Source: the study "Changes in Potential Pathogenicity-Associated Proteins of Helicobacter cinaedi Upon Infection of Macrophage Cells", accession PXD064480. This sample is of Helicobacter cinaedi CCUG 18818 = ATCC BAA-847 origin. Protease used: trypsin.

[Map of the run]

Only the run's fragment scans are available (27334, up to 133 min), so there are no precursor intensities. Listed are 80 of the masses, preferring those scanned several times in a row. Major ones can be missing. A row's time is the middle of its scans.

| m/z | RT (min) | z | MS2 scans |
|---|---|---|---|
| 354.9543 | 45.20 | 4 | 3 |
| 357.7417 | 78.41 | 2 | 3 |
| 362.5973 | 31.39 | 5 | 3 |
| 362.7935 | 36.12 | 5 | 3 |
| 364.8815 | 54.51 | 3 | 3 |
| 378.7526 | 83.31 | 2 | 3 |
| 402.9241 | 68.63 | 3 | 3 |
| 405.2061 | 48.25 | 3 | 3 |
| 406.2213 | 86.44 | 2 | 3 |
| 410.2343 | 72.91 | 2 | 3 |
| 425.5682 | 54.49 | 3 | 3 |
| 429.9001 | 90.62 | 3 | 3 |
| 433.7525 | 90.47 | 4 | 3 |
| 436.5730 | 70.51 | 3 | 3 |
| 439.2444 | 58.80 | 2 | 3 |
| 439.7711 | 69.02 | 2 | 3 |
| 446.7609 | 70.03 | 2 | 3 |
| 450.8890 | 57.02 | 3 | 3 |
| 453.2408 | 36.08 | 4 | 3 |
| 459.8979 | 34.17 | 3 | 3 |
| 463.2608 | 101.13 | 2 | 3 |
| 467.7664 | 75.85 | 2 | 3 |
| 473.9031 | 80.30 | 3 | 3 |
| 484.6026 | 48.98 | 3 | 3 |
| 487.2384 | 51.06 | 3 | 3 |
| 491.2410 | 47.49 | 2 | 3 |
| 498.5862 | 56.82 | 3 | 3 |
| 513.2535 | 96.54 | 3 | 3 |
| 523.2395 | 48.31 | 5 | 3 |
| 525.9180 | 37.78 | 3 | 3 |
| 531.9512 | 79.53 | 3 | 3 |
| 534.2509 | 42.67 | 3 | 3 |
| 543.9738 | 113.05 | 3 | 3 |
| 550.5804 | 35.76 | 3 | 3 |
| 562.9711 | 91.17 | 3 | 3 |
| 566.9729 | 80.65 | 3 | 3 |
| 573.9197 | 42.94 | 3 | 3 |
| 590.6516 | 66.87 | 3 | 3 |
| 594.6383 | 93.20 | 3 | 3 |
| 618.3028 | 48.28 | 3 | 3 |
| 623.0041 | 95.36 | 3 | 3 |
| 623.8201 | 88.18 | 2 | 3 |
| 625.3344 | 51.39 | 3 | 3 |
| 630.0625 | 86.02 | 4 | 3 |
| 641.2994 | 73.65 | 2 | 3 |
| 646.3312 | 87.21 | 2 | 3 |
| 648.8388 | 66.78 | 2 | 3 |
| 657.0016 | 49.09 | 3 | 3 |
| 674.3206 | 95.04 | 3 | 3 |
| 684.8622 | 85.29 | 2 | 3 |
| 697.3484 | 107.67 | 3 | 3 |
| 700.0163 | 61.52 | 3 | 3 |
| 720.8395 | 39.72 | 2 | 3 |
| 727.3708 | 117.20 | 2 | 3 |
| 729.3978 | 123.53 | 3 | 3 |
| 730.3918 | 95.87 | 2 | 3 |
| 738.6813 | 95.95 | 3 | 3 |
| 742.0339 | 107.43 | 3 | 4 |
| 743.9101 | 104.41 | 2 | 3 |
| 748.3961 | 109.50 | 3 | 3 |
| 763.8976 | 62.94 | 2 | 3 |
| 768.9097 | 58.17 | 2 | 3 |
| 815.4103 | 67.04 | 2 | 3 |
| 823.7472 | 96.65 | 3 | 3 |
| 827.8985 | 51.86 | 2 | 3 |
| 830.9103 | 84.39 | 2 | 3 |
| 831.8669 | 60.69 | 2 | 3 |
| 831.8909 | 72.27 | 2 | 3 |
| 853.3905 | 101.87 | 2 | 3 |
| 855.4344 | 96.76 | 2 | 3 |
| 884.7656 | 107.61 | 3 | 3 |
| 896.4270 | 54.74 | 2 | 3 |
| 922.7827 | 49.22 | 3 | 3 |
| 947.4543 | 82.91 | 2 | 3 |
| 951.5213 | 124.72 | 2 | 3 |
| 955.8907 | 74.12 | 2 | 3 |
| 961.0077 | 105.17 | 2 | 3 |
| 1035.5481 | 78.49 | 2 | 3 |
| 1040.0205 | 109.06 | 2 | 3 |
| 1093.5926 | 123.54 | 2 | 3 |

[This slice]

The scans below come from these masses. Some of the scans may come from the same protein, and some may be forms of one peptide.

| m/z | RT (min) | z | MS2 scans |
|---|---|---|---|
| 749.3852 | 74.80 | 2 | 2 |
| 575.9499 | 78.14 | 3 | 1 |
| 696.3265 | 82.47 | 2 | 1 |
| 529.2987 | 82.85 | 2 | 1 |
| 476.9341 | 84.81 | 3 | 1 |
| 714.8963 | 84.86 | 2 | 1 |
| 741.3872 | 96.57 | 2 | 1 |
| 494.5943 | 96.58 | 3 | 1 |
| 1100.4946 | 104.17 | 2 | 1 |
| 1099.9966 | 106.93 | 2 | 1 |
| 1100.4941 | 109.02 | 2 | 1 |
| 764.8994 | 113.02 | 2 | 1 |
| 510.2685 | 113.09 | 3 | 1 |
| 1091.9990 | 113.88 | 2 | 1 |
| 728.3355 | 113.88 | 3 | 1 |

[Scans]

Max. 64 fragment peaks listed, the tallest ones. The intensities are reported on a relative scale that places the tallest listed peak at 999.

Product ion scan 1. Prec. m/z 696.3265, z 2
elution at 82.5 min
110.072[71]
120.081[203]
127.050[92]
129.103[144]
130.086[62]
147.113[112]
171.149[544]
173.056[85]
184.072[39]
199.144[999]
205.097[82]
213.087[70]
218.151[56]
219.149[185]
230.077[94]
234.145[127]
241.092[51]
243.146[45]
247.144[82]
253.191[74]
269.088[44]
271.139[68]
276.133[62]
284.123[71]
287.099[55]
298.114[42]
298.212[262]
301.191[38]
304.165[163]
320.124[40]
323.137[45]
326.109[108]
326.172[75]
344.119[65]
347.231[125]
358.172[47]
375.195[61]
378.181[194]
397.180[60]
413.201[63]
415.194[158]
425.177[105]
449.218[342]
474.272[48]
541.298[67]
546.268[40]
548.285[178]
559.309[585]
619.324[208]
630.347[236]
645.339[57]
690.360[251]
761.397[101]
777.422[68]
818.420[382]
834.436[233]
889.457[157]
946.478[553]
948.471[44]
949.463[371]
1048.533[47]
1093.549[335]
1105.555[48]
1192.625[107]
Fragment ions: 147.113 = y1, 234.145 = y2, 347.231 = y3, 559.309 = y5, 630.347 = y6, 777.422 = y7, 834.436 = y8, 949.463 = y9, 1048.533 = y10, 1105.555 = y11, 173.056 = b2, 230.077 = b3, 287.099 = b4, 344.119 = b5, 129.103 = y1-H2O, 130.086 = y1-NH3, 541.298 = y5-H2O, 269.088 = b4-H2O, 326.109 = b5-H2O, 425.177 = b6-H2O, 271.139 = internal GGGV, 276.133 = internal GFA, 284.123 = internal APD, 320.124 = internal DGF, 326.172 = internal PDL, 413.201 = internal PDLS, 120.081 = imm(F)
Sequence: GN(deam)GGGVDGFAPDLSK (confidence 98%)
Protein: Cytochrome c oxidase subunit III (fixP, A0AAI8QI59)

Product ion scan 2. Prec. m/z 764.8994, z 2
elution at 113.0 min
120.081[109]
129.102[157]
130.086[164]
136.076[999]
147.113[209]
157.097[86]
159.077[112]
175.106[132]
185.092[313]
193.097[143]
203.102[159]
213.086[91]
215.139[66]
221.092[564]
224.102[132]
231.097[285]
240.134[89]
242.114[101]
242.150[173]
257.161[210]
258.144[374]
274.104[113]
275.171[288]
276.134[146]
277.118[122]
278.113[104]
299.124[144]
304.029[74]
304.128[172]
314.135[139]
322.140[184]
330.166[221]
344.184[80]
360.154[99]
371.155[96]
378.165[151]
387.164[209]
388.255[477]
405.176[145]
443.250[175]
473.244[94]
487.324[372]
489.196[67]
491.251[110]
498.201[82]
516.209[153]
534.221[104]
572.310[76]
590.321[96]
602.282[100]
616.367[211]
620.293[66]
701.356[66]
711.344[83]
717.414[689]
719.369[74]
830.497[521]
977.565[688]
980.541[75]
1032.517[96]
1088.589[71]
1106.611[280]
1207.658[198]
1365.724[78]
Fragment ions: 147.113 = y1, 275.171 = y2, 388.255 = y3, 487.324 = y4, 616.367 = y5, 717.414 = y6, 830.497 = y7, 977.565 = y8, 1106.611 = y9, 1207.658 = y10, 1365.724 = y12, 221.092 = b2, 322.140 = b3, 129.102 = y1-H2O, 130.086 = y1-NH3, 257.161 = y2-H2O, 258.144 = y2-NH3, 1088.589 = y9-H2O, 304.128 = b3-H2O, 405.176 = b4-H2O, 534.221 = b5-H2O, 193.097 = a2, 159.077 = internal GT, 175.106 = internal TT-CO, 185.092 = internal TT-H2O, 203.102 = internal TT, 213.086 = internal TE-H2O, 215.139 = internal LT, 231.097 = internal TE, 242.150 = internal LQ, 277.118 = internal EF, 330.166 = internal TEV, 344.184 = internal LTE, 360.154 = internal TEF-H2O, 378.165 = internal TEF, 443.250 = internal LTEV, 491.251 = internal TEFL, 120.081 = imm(F), 136.076 = imm(Y)
Sequence: YGTTEFLTEVLQK (confidence 99%)
Protein: Cytochrome c oxidase subunit III (fixP, A0AAI8QI59)

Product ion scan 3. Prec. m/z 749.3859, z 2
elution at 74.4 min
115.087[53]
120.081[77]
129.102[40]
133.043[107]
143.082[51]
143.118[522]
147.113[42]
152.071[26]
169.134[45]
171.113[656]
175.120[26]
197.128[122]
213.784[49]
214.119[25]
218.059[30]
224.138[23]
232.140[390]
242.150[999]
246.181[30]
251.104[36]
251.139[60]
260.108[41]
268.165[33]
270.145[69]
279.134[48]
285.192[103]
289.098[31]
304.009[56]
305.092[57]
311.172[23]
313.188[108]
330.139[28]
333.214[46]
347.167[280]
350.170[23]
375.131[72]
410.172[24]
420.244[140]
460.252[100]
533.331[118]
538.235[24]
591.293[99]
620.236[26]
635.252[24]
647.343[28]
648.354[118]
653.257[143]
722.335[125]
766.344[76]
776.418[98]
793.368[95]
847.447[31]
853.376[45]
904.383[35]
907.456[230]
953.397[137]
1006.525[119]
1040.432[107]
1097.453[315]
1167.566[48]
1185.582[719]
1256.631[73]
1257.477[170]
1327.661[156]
Fragment ions: 147.113 = y1, 246.181 = y2, 333.214 = y3, 420.244 = y4, 533.331 = y5, 648.354 = y6, 776.418 = y7, 1185.582 = y10, 1256.631 = y11, 1327.661 = y12, 171.113 = b2, 242.150 = b3, 313.188 = b4, 129.102 = y1-H2O, 1167.566 = y10-H2O, 224.138 = b3-H2O, 143.118 = a2, 285.192 = a4, 115.087 = internal AA-CO, 143.082 = internal AA, 410.172 = internal YVM(ox), 538.235 = internal YVM(ox)Q
Sequence: AVAAYVM(ox)QDISSVK (confidence 99%)
Protein: Cytochrome c oxidase subunit III (fixP, A0AAI8QI59)

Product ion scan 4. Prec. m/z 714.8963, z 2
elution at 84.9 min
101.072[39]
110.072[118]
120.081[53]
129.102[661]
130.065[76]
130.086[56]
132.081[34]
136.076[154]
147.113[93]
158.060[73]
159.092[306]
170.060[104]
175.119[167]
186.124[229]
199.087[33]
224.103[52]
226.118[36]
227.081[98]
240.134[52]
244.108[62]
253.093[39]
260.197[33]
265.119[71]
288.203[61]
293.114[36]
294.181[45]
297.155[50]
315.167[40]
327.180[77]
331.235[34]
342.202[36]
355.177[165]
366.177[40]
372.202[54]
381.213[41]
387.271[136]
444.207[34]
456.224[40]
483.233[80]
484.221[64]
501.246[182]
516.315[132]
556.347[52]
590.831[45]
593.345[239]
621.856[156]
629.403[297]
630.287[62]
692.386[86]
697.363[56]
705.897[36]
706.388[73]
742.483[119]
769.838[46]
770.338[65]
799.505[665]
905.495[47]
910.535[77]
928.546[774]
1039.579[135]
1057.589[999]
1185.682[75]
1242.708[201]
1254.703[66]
Fragment ions: 175.119 = y1, 288.203 = y2, 387.271 = y3, 516.315 = y4, 629.403 = y5, 742.483 = y6, 799.505 = y7, 928.546 = y8, 1057.589 = y9, 1185.682 = y10, 593.345 = y10^2+, 1242.708 = y11, 621.856 = y11^2+, 244.108 = b2, 372.202 = b3, 501.246 = b4, 630.287 = b5, 910.535 = y8-H2O, 1039.579 = y9-H2O, 355.177 = b3-NH3, 483.233 = b4-H2O, 484.221 = b4-NH3, 705.897 = parent-H2O^2+, 706.388 = parent-NH3^2+, 186.124 = internal GK, 297.155 = internal GKE-H2O, 315.167 = internal GKE, 342.202 = internal IEV, 444.207 = internal GKEE, 159.092 = imm(W)
Sequence: WGKEEGIIEVIR (confidence 99%)
Protein: Cytochrome c oxidase subunit III (fixP, A0AAI8QI59)

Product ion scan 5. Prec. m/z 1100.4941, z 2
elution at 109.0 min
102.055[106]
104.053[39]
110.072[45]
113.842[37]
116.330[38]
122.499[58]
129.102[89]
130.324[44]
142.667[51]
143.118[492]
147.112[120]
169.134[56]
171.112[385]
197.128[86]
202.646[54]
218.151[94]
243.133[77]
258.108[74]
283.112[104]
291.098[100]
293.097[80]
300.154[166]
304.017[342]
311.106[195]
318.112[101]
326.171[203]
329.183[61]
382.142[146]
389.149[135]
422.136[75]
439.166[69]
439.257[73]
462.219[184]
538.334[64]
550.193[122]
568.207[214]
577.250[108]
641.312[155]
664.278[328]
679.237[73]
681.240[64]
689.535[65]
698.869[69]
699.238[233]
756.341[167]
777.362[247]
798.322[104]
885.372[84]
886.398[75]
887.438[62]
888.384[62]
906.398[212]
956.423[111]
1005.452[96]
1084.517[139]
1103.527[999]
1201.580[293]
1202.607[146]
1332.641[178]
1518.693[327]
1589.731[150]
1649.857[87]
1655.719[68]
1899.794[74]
Fragment ions: 147.112 = y1, 218.151 = y2, 462.219 = y4, 577.250 = y5, 664.278 = y6, 777.362 = y7, 906.398 = y8, 1201.580 = y11, 1332.641 = y12, 1518.693 = y14, 1589.731 = y15, 171.112 = b2, 300.154 = b3, 129.102 = y1-H2O, 329.183 = y3-H2O, 888.384 = y8-H2O, 1084.517 = y10-H2O, 143.118 = a2, 258.108 = internal AGE, 318.112 = internal GEM, 326.171 = internal PVE, 382.142 = internal YM(ox)A, 389.149 = internal AGEM, 439.166 = internal YM(ox)AG, 439.257 = internal PVEL, 641.312 = internal PVELSD, 102.055 = imm(E), 104.053 = imm(M)
Sequence: GLEYM(ox)AGEMVPVELSDDEAK selected as M+1 (confidence 99%)
Protein: Cytochrome c oxidase subunit III (fixP, A0AAI8QI59)

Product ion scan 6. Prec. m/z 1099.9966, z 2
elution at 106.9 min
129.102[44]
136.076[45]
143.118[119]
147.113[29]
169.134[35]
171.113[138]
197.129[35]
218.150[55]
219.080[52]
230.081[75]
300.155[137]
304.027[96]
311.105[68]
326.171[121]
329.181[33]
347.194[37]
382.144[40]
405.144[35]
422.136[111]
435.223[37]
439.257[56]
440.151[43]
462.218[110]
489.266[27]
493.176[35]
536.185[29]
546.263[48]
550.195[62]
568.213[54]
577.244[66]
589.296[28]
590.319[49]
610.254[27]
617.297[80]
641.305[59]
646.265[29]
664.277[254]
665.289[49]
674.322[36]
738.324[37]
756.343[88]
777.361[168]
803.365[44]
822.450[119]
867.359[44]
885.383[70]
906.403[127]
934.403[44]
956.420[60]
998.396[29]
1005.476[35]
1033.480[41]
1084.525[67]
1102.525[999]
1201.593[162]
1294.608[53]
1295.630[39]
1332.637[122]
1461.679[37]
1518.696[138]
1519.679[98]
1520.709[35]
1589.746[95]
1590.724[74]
Fragment ions: 147.113 = y1, 218.150 = y2, 347.194 = y3, 462.218 = y4, 577.244 = y5, 664.277 = y6, 777.361 = y7, 906.403 = y8, 1005.476 = y9, 1102.525 = y10, 1201.593 = y11, 1332.637 = y12, 1461.679 = y13, 1518.696 = y14, 1589.746 = y15, 171.113 = b2, 300.155 = b3, 610.254 = b5, 738.324 = b7, 867.359 = b8, 998.396 = b9, 129.102 = y1-H2O, 329.181 = y3-H2O, 646.265 = y6-H2O, 1084.525 = y10-H2O, 617.297 = b6-CH4SO, 934.403 = b9-CH4SO, 143.118 = a2, 169.134 = internal VP-CO, 197.129 = internal VP, 219.080 = internal M(ox)A, 311.105 = internal YM(ox), 326.171 = internal PVE, 382.144 = internal YM(ox)A, 405.144 = internal M(ox)AGE, 422.136 = internal EYM(ox)-H2O, 439.257 = internal PVEL, 440.151 = internal EYM(ox), 136.076 = imm(Y)
Sequence: GLEYM(ox)AGEMVPVELSDDEAK (confidence 99%)
Protein: Cytochrome c oxidase subunit III (fixP, A0AAI8QI59)

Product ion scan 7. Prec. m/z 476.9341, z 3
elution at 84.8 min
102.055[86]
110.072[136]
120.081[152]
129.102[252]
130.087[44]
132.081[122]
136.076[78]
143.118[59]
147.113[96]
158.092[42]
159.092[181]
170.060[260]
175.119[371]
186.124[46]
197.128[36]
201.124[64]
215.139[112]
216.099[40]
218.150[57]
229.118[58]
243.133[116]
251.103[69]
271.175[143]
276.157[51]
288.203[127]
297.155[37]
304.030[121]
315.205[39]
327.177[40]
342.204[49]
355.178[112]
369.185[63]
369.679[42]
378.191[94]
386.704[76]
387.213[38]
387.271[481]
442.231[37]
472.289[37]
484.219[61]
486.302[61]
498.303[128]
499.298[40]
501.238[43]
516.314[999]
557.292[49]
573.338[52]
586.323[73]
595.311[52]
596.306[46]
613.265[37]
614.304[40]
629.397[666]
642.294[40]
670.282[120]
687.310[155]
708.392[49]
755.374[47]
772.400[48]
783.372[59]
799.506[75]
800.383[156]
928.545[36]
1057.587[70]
Same neutral mass as scan 4, in a different charge state and at about the same time. Shared peaks include scan 4's y1, y2, y3, y4, y5, y7, y8 and y9.
Fragment ions: 175.119 = y1, 288.203 = y2, 387.271 = y3, 516.314 = y4, 629.397 = y5, 315.205 = y5^2+, 799.506 = y7, 928.545 = y8, 1057.587 = y9, 687.310 = b6, 158.092 = y1-NH3, 271.175 = y2-NH3, 498.303 = y4-H2O, 355.178 = b3-NH3, 484.219 = b4-NH3, 613.265 = b5-NH3, 670.282 = b6-NH3, 783.372 = b7-NH3, 186.124 = internal GK, 201.124 = internal EV-CO, 215.139 = internal IE-CO, 229.118 = internal EV, 243.133 = internal IE, 342.204 = internal IEV, 102.055 = imm(E), 159.092 = imm(W)
Sequence: WGKEEGIIEVIR (confidence 99%)
Protein: Cytochrome c oxidase subunit III (fixP, A0AAI8QI59)

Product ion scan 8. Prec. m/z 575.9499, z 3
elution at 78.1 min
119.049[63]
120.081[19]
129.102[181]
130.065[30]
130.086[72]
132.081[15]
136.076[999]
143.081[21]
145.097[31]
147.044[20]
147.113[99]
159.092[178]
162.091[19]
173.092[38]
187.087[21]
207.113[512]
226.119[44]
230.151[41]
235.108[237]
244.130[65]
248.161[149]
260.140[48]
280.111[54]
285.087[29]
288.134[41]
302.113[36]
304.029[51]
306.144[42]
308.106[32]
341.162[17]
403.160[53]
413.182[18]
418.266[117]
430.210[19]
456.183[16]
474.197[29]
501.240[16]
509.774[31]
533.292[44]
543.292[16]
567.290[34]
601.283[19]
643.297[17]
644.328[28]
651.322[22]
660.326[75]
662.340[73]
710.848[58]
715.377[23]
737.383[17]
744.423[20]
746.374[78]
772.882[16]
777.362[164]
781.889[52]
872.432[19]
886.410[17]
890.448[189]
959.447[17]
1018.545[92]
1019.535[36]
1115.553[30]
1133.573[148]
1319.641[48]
Fragment ions: 147.113 = y1, 248.161 = y2, 418.266 = y4, 533.292 = y5, 662.340 = y6, 777.362 = y7, 890.448 = y8, 1018.545 = y9, 509.774 = y9^2+, 1133.573 = y10, 567.290 = y10^2+, 1319.641 = y11, 660.326 = y11^2+, 710.848 = y12^2+, 746.374 = y13^2+, 781.889 = y14^2+, 235.108 = b2, 306.144 = b3, 129.102 = y1-H2O, 130.086 = y1-NH3, 230.151 = y2-H2O, 644.328 = y6-H2O, 872.432 = y8-H2O, 1115.553 = y10-H2O, 651.322 = y11-H2O^2+, 772.882 = y14-H2O^2+, 288.134 = b3-H2O, 207.113 = a2, 143.081 = internal AA, 145.097 = internal AT-CO, 173.092 = internal AT, 244.130 = internal DK, 302.113 = internal WD, 403.160 = internal TWD, 430.210 = internal WDK, 474.197 = internal ATWD, 543.292 = internal WDKL, 136.076 = imm(Y), 159.092 = imm(W)
Sequence: YAATWDKLDEDGLTK (confidence 99%)
Protein: Cytochrome c oxidase subunit III (fixP, A0AAI8QI59)

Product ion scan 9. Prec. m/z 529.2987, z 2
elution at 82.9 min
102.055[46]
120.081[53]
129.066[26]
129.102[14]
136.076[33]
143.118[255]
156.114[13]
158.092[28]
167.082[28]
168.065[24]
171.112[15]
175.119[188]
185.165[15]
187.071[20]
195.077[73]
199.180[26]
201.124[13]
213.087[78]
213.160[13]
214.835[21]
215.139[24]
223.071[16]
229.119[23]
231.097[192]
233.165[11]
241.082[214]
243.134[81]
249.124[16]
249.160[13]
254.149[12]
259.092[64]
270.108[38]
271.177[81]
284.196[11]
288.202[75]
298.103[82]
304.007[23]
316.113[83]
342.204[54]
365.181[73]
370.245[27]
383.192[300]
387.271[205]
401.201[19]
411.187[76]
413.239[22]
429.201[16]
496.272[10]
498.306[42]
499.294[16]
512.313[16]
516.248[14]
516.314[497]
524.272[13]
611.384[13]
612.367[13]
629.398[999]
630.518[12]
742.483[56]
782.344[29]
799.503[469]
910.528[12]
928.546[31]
Against scan 4, the neutral mass is about 371.20 Da lighter. The peaks in common include scan 4's y1, y2, y3, y4, y5, y6, y7 and y8. Moved by the same mass: scan 4's b5 to 259.092 (b2 here).
Fragment ions: 175.119 = y1, 288.202 = y2, 387.271 = y3, 516.314 = y4, 629.398 = y5, 742.483 = y6, 799.503 = y7, 928.546 = y8, 259.092 = b2, 316.113 = b3, 429.201 = b4, 158.092 = y1-NH3, 271.177 = y2-NH3, 370.245 = y3-NH3, 498.306 = y4-H2O, 611.384 = y5-H2O, 612.367 = y5-NH3, 910.528 = y8-H2O, 241.082 = b2-H2O, 298.103 = b3-H2O, 411.187 = b4-H2O, 524.272 = b5-H2O, 102.055 = a1, 231.097 = a2, 401.201 = a4, 143.118 = internal GI-CO, 171.112 = internal GI, 185.165 = internal VI-CO, 187.071 = internal EG, 201.124 = internal EV-CO, 213.160 = internal VI, 215.139 = internal IE-CO, 229.119 = internal EV, 243.134 = internal IE, 284.196 = internal GII, 342.204 = internal IEV, 413.239 = internal EGII
Sequence: EEGIIEVIR (confidence 99%)
Protein: Cytochrome c oxidase subunit III (fixP, A0AAI8QI59)

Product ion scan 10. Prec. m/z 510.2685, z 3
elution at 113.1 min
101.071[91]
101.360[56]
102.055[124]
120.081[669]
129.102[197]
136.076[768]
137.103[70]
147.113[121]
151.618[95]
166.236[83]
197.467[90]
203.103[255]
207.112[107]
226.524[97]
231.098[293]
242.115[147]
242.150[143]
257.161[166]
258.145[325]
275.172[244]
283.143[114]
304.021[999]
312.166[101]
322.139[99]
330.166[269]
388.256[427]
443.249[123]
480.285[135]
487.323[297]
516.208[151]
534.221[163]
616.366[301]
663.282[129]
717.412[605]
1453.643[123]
Same neutral mass as scan 2, at another charge and at about the same time. Shared peaks include that scan's b3, y1, y2, y3, y4, y5 and y6.
Fragment ions: 147.113 = y1, 275.172 = y2, 388.256 = y3, 487.323 = y4, 616.366 = y5, 717.412 = y6, 322.139 = b3, 129.102 = y1-H2O, 257.161 = y2-H2O, 258.145 = y2-NH3, 480.285 = y8-H2O^2+, 534.221 = b5-H2O, 203.103 = internal TT, 231.098 = internal TE, 242.150 = internal LQ, 330.166 = internal TEV, 443.249 = internal LTEV, 101.071 = imm(Q), 102.055 = imm(E), 120.081 = imm(F), 136.076 = imm(Y)
Sequence: YGTTEFLTEVLQK (confidence 99%)
Protein: Cytochrome c oxidase subunit III (fixP, A0AAI8QI59)

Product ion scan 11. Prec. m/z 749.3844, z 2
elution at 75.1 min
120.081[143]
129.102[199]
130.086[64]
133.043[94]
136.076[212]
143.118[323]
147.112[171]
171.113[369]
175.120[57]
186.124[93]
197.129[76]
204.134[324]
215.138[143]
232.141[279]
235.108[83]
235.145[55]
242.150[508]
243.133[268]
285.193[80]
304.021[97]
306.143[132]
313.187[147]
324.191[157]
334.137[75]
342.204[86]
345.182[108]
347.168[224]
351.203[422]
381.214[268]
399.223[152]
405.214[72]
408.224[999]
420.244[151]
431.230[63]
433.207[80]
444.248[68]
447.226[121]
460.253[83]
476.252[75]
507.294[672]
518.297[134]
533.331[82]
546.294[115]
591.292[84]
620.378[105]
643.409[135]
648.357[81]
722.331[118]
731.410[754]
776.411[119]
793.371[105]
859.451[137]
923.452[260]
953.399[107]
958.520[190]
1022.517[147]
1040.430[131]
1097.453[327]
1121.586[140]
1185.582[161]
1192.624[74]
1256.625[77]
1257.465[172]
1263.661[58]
Same precursor as scan 3. Recurring here: that scan's b4, y1, y4, y5, y6, y7, y10 and y11.
Fragment ions: 147.112 = y1, 420.244 = y4, 533.331 = y5, 648.357 = y6, 776.411 = y7, 923.452 = y8, 1022.517 = y9, 1185.582 = y10, 1256.625 = y11, 171.113 = b2, 242.150 = b3, 313.187 = b4, 476.252 = b5, 129.102 = y1-H2O, 130.086 = y1-NH3, 859.451 = y8-CH4SO, 958.520 = y9-CH4SO, 1121.586 = y10-CH4SO, 1192.624 = y11-CH4SO, 1263.661 = y12-CH4SO, 143.118 = a2, 285.193 = a4, 306.143 = internal AAY, 405.214 = internal VAAY, 136.076 = imm(Y)
Sequence: AVAAYVM(ox)QDISSVK (confidence 99%)
Protein: Cytochrome c oxidase subunit III (fixP, A0AAI8QI59)

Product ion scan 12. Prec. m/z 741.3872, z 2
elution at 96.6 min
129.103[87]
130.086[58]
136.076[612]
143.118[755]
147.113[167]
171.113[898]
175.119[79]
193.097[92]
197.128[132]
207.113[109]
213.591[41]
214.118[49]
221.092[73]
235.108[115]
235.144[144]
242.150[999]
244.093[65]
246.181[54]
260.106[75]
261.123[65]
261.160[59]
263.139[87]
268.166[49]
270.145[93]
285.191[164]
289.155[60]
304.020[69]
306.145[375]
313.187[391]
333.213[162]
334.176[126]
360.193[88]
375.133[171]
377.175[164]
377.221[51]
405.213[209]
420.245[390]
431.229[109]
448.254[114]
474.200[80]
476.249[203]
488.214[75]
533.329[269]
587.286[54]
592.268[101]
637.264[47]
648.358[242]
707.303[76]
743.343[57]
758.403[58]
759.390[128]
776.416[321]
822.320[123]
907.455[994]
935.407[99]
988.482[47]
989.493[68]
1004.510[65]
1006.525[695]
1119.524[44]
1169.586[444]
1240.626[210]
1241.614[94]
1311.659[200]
Compared with scan 11, the neutral mass is about 15.99 Da lighter. Recurring here: scan 11's b3, b4, b5, y1, y4, y5, y6 and y7. Moved by the same mass: scan 11's y8 to 907.455, y9 to 1006.525, y10 to 1169.586, y11 to 1240.626.
Fragment ions: 147.113 = y1, 246.181 = y2, 333.213 = y3, 420.245 = y4, 533.329 = y5, 648.358 = y6, 776.416 = y7, 907.455 = y8, 1006.525 = y9, 1169.586 = y10, 1240.626 = y11, 1311.659 = y12, 171.113 = b2, 242.150 = b3, 313.187 = b4, 476.249 = b5, 129.103 = y1-H2O, 130.086 = y1-NH3, 758.403 = y7-H2O, 759.390 = y7-NH3, 989.493 = y9-NH3, 143.118 = a2, 285.191 = a4, 448.254 = a5, 207.113 = internal AY-CO, 235.108 = internal AY, 235.144 = internal YV-CO, 244.093 = internal QD, 260.106 = internal MQ, 263.139 = internal YV, 306.145 = internal AAY, 334.176 = internal AYV, 375.133 = internal MQD, 405.213 = internal VAAY, 474.200 = internal VMQD, 488.214 = internal MQDI, 136.076 = imm(Y)
Sequence: AVAAYVMQDISSVK (confidence 99%)
Protein: Cytochrome c oxidase subunit III (fixP, A0AAI8QI59)
Probable second peptide in the scan: IKNSPSDYVVLAIDDSNTDR (3+, m/z 741.37): 175.119 = y1, 592.268 = y5, 822.320 = y7, 935.407 = y8, 1004.510 = b9, 1119.524 = y10

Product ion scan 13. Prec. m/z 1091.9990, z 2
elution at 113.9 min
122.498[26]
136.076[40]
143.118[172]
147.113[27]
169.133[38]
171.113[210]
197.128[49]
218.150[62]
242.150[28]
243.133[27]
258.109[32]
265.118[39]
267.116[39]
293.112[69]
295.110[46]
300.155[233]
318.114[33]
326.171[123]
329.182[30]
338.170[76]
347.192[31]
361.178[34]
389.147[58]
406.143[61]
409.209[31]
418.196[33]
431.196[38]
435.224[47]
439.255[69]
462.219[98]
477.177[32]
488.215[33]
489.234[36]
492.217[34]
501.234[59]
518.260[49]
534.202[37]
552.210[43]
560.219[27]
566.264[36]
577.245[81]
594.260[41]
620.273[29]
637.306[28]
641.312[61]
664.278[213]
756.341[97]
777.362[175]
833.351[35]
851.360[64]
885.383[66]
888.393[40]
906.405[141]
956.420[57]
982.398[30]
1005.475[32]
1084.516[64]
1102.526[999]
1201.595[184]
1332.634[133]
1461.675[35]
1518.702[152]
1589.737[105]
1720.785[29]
Against scan 6, this peptide measures about 16.00 Da lighter. Shared peaks include that scan's y8, y9, y10, y11, y12, y13, y14 and y15. Moved by the same mass: scan 6's b5 to 594.260, b8 to 851.360, b9 to 982.398.
Fragment ions: 147.113 = y1, 218.150 = y2, 347.192 = y3, 462.219 = y4, 577.245 = y5, 664.278 = y6, 777.362 = y7, 906.405 = y8, 1005.475 = y9, 1102.526 = y10, 1201.595 = y11, 1332.634 = y12, 1461.675 = y13, 1518.702 = y14, 1589.737 = y15, 1720.785 = y16, 171.113 = b2, 300.155 = b3, 594.260 = b5, 851.360 = b8, 982.398 = b9, 329.182 = y3-H2O, 560.219 = y5-NH3, 888.393 = y8-H2O, 1084.516 = y10-H2O, 833.351 = b8-H2O, 143.118 = a2, 566.264 = a5, 169.133 = internal VP-CO, 197.128 = internal VP, 243.133 = internal LE, 258.109 = internal AGE, 265.118 = internal EY-CO, 267.116 = internal YM-CO, 293.112 = internal EY, 295.110 = internal YM, 318.114 = internal GEM, 326.171 = internal PVE, 389.147 = internal MAGE, 439.255 = internal PVEL, 641.312 = internal PVELSD, 136.076 = imm(Y)
Sequence: GLEYMAGEMVPVELSDDEAK (confidence 99%)
Protein: Cytochrome c oxidase subunit III (fixP, A0AAI8QI59)

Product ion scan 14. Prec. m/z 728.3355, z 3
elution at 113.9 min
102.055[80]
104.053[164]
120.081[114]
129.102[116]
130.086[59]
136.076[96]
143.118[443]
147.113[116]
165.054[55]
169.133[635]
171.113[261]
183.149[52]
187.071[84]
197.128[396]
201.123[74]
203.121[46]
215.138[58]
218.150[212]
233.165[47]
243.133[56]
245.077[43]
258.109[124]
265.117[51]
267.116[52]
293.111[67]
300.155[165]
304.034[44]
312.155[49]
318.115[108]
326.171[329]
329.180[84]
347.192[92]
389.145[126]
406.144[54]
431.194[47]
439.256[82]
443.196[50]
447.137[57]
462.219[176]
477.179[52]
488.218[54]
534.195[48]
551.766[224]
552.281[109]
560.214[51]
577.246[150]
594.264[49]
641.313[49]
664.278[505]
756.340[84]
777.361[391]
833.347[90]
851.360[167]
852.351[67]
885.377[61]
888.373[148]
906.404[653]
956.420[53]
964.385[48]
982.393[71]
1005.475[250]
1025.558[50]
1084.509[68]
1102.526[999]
The same neutral mass as scan 13, at another charge and at about the same time. The peaks in common include scan 13's y3, y4, y5, y6, y7, y8, y9 and y10.
Fragment ions: 147.113 = y1, 218.150 = y2, 347.192 = y3, 462.219 = y4, 577.246 = y5, 664.278 = y6, 777.361 = y7, 906.404 = y8, 1005.475 = y9, 1102.526 = y10, 551.766 = y10^2+, 171.113 = b2, 300.155 = b3, 594.264 = b5, 851.360 = b8, 982.393 = b9, 129.102 = y1-H2O, 130.086 = y1-NH3, 201.123 = y2-NH3, 329.180 = y3-H2O, 560.214 = y5-NH3, 1084.509 = y10-H2O, 833.347 = b8-H2O, 964.385 = b9-H2O, 143.118 = a2, 169.133 = internal VP-CO, 187.071 = internal GE, 197.128 = internal VP, 215.138 = internal LE-CO, 243.133 = internal LE, 245.077 = internal DE, 258.109 = internal AGE, 265.117 = internal EY-CO, 293.111 = internal EY, 326.171 = internal PVE, 439.256 = internal PVEL, 447.137 = internal SDDE, 641.313 = internal PVELSD, 102.055 = imm(E), 104.053 = imm(M), 136.076 = imm(Y)
Sequence: GLEYMAGEMVPVELSDDEAK (confidence 99%)
Protein: Cytochrome c oxidase subunit III (fixP, A0AAI8QI59)

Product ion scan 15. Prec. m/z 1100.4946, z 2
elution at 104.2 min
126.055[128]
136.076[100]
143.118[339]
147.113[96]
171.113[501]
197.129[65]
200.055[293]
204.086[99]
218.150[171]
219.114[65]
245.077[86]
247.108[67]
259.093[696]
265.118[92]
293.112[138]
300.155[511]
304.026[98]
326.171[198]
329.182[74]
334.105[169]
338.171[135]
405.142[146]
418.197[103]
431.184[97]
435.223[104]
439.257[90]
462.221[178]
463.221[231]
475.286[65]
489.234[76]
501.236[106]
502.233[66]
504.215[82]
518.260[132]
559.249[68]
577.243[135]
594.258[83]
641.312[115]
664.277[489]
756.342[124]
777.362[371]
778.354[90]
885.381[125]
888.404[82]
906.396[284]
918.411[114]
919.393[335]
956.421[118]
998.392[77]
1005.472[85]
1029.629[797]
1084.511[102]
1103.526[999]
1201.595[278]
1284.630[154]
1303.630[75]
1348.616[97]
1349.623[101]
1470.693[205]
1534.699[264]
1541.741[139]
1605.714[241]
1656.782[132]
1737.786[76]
Fragment ions: 147.113 = y1, 218.150 = y2, 462.221 = y4, 577.243 = y5, 664.277 = y6, 777.362 = y7, 906.396 = y8, 1005.472 = y9, 1201.595 = y11, 1348.616 = y12, 1534.699 = y14, 1605.714 = y15, 171.113 = b2, 300.155 = b3, 463.221 = b4, 594.258 = b5, 998.392 = b9, 1737.786 = b16, 329.182 = y3-H2O, 888.404 = y8-H2O, 1084.511 = y10-H2O, 1284.630 = y12-CH4SO, 1470.693 = y14-CH4SO, 1541.741 = y15-CH4SO, 143.118 = a2, 435.223 = a4, 197.129 = internal VP, 245.077 = internal DE, 265.118 = internal EY-CO, 293.112 = internal EY, 326.171 = internal PVE, 334.105 = internal GEM(ox), 405.142 = internal AGEM(ox), 439.257 = internal PVEL, 641.312 = internal PVELSD, 136.076 = imm(Y), 1349.623 = y12 M+1
Sequence: GLEYMAGEM(ox)VPVELSDDEAK selected as M+1 (confidence 99%)
Protein: Cytochrome c oxidase subunit III (fixP, A0AAI8QI59)

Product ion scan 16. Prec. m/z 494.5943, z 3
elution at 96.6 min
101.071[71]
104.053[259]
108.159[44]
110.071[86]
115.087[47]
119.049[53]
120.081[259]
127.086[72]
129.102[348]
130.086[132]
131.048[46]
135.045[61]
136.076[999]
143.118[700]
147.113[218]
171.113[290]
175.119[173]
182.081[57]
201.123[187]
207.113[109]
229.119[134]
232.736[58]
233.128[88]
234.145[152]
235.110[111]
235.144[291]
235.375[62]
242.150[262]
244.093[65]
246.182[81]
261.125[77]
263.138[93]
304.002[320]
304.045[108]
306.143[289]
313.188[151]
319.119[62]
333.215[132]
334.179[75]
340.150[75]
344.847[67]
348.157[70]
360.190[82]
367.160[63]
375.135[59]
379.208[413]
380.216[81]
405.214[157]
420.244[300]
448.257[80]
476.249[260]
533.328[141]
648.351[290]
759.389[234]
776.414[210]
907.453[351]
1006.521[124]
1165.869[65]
The same neutral mass as scan 12, in a different charge state and at about the same time. Recurring here: that scan's y2, y3, y4, y5, y6, y7, y8 and y9.
Fragment ions: 147.113 = y1, 246.182 = y2, 333.215 = y3, 420.244 = y4, 533.328 = y5, 648.351 = y6, 776.414 = y7, 907.453 = y8, 1006.521 = y9, 171.113 = b2, 242.150 = b3, 313.188 = b4, 476.249 = b5, 129.102 = y1-H2O, 130.086 = y1-NH3, 759.389 = y7-NH3, 143.118 = a2, 448.257 = a5, 201.123 = internal IS, 229.119 = internal DI, 235.144 = internal YV-CO, 244.093 = internal QD, 263.138 = internal YV, 306.143 = internal AAY, 375.135 = internal MQD, 405.214 = internal VAAY, 101.071 = imm(Q), 104.053 = imm(M), 136.076 = imm(Y)
Sequence: AVAAYVMQDISSVK (confidence 99%)
Protein: Cytochrome c oxidase subunit III (fixP, A0AAI8QI59)

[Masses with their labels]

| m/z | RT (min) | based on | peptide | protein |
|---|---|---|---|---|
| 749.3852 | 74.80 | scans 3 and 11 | AVAAYVM(ox)QDISSVK | fixP |
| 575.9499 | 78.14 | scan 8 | YAATWDKLDEDGLTK | fixP |
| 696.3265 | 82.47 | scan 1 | GN(deam)GGGVDGFAPDLSK | fixP |
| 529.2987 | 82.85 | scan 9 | EEGIIEVIR | fixP |
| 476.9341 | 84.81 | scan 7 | WGKEEGIIEVIR | fixP |
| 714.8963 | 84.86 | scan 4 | WGKEEGIIEVIR | fixP |
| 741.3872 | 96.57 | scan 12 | AVAAYVMQDISSVK | fixP |
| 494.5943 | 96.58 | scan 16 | AVAAYVMQDISSVK | fixP |
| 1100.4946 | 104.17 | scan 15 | GLEYMAGEM(ox)VPVELSDDEAK selected as M+1 | fixP |
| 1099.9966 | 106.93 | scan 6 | GLEYM(ox)AGEMVPVELSDDEAK | fixP |
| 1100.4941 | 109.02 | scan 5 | GLEYM(ox)AGEMVPVELSDDEAK selected as M+1 | fixP |
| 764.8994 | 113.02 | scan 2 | YGTTEFLTEVLQK | fixP |
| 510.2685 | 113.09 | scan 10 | YGTTEFLTEVLQK | fixP |
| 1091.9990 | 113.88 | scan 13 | GLEYMAGEMVPVELSDDEAK | fixP |
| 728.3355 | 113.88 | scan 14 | GLEYMAGEMVPVELSDDEAK | fixP |

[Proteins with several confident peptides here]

- Scans 1, 2, 3, 4, 5, 6, 7, 8, 9, 10, 11, 12, 13, 14, 15 and 16: 7 peptides of Cytochrome c oxidase subunit III (fixP, A0AAI8QI59). These scans cover residues 102-116, 147-158, 163-196 and 225-252 of its 289 residues.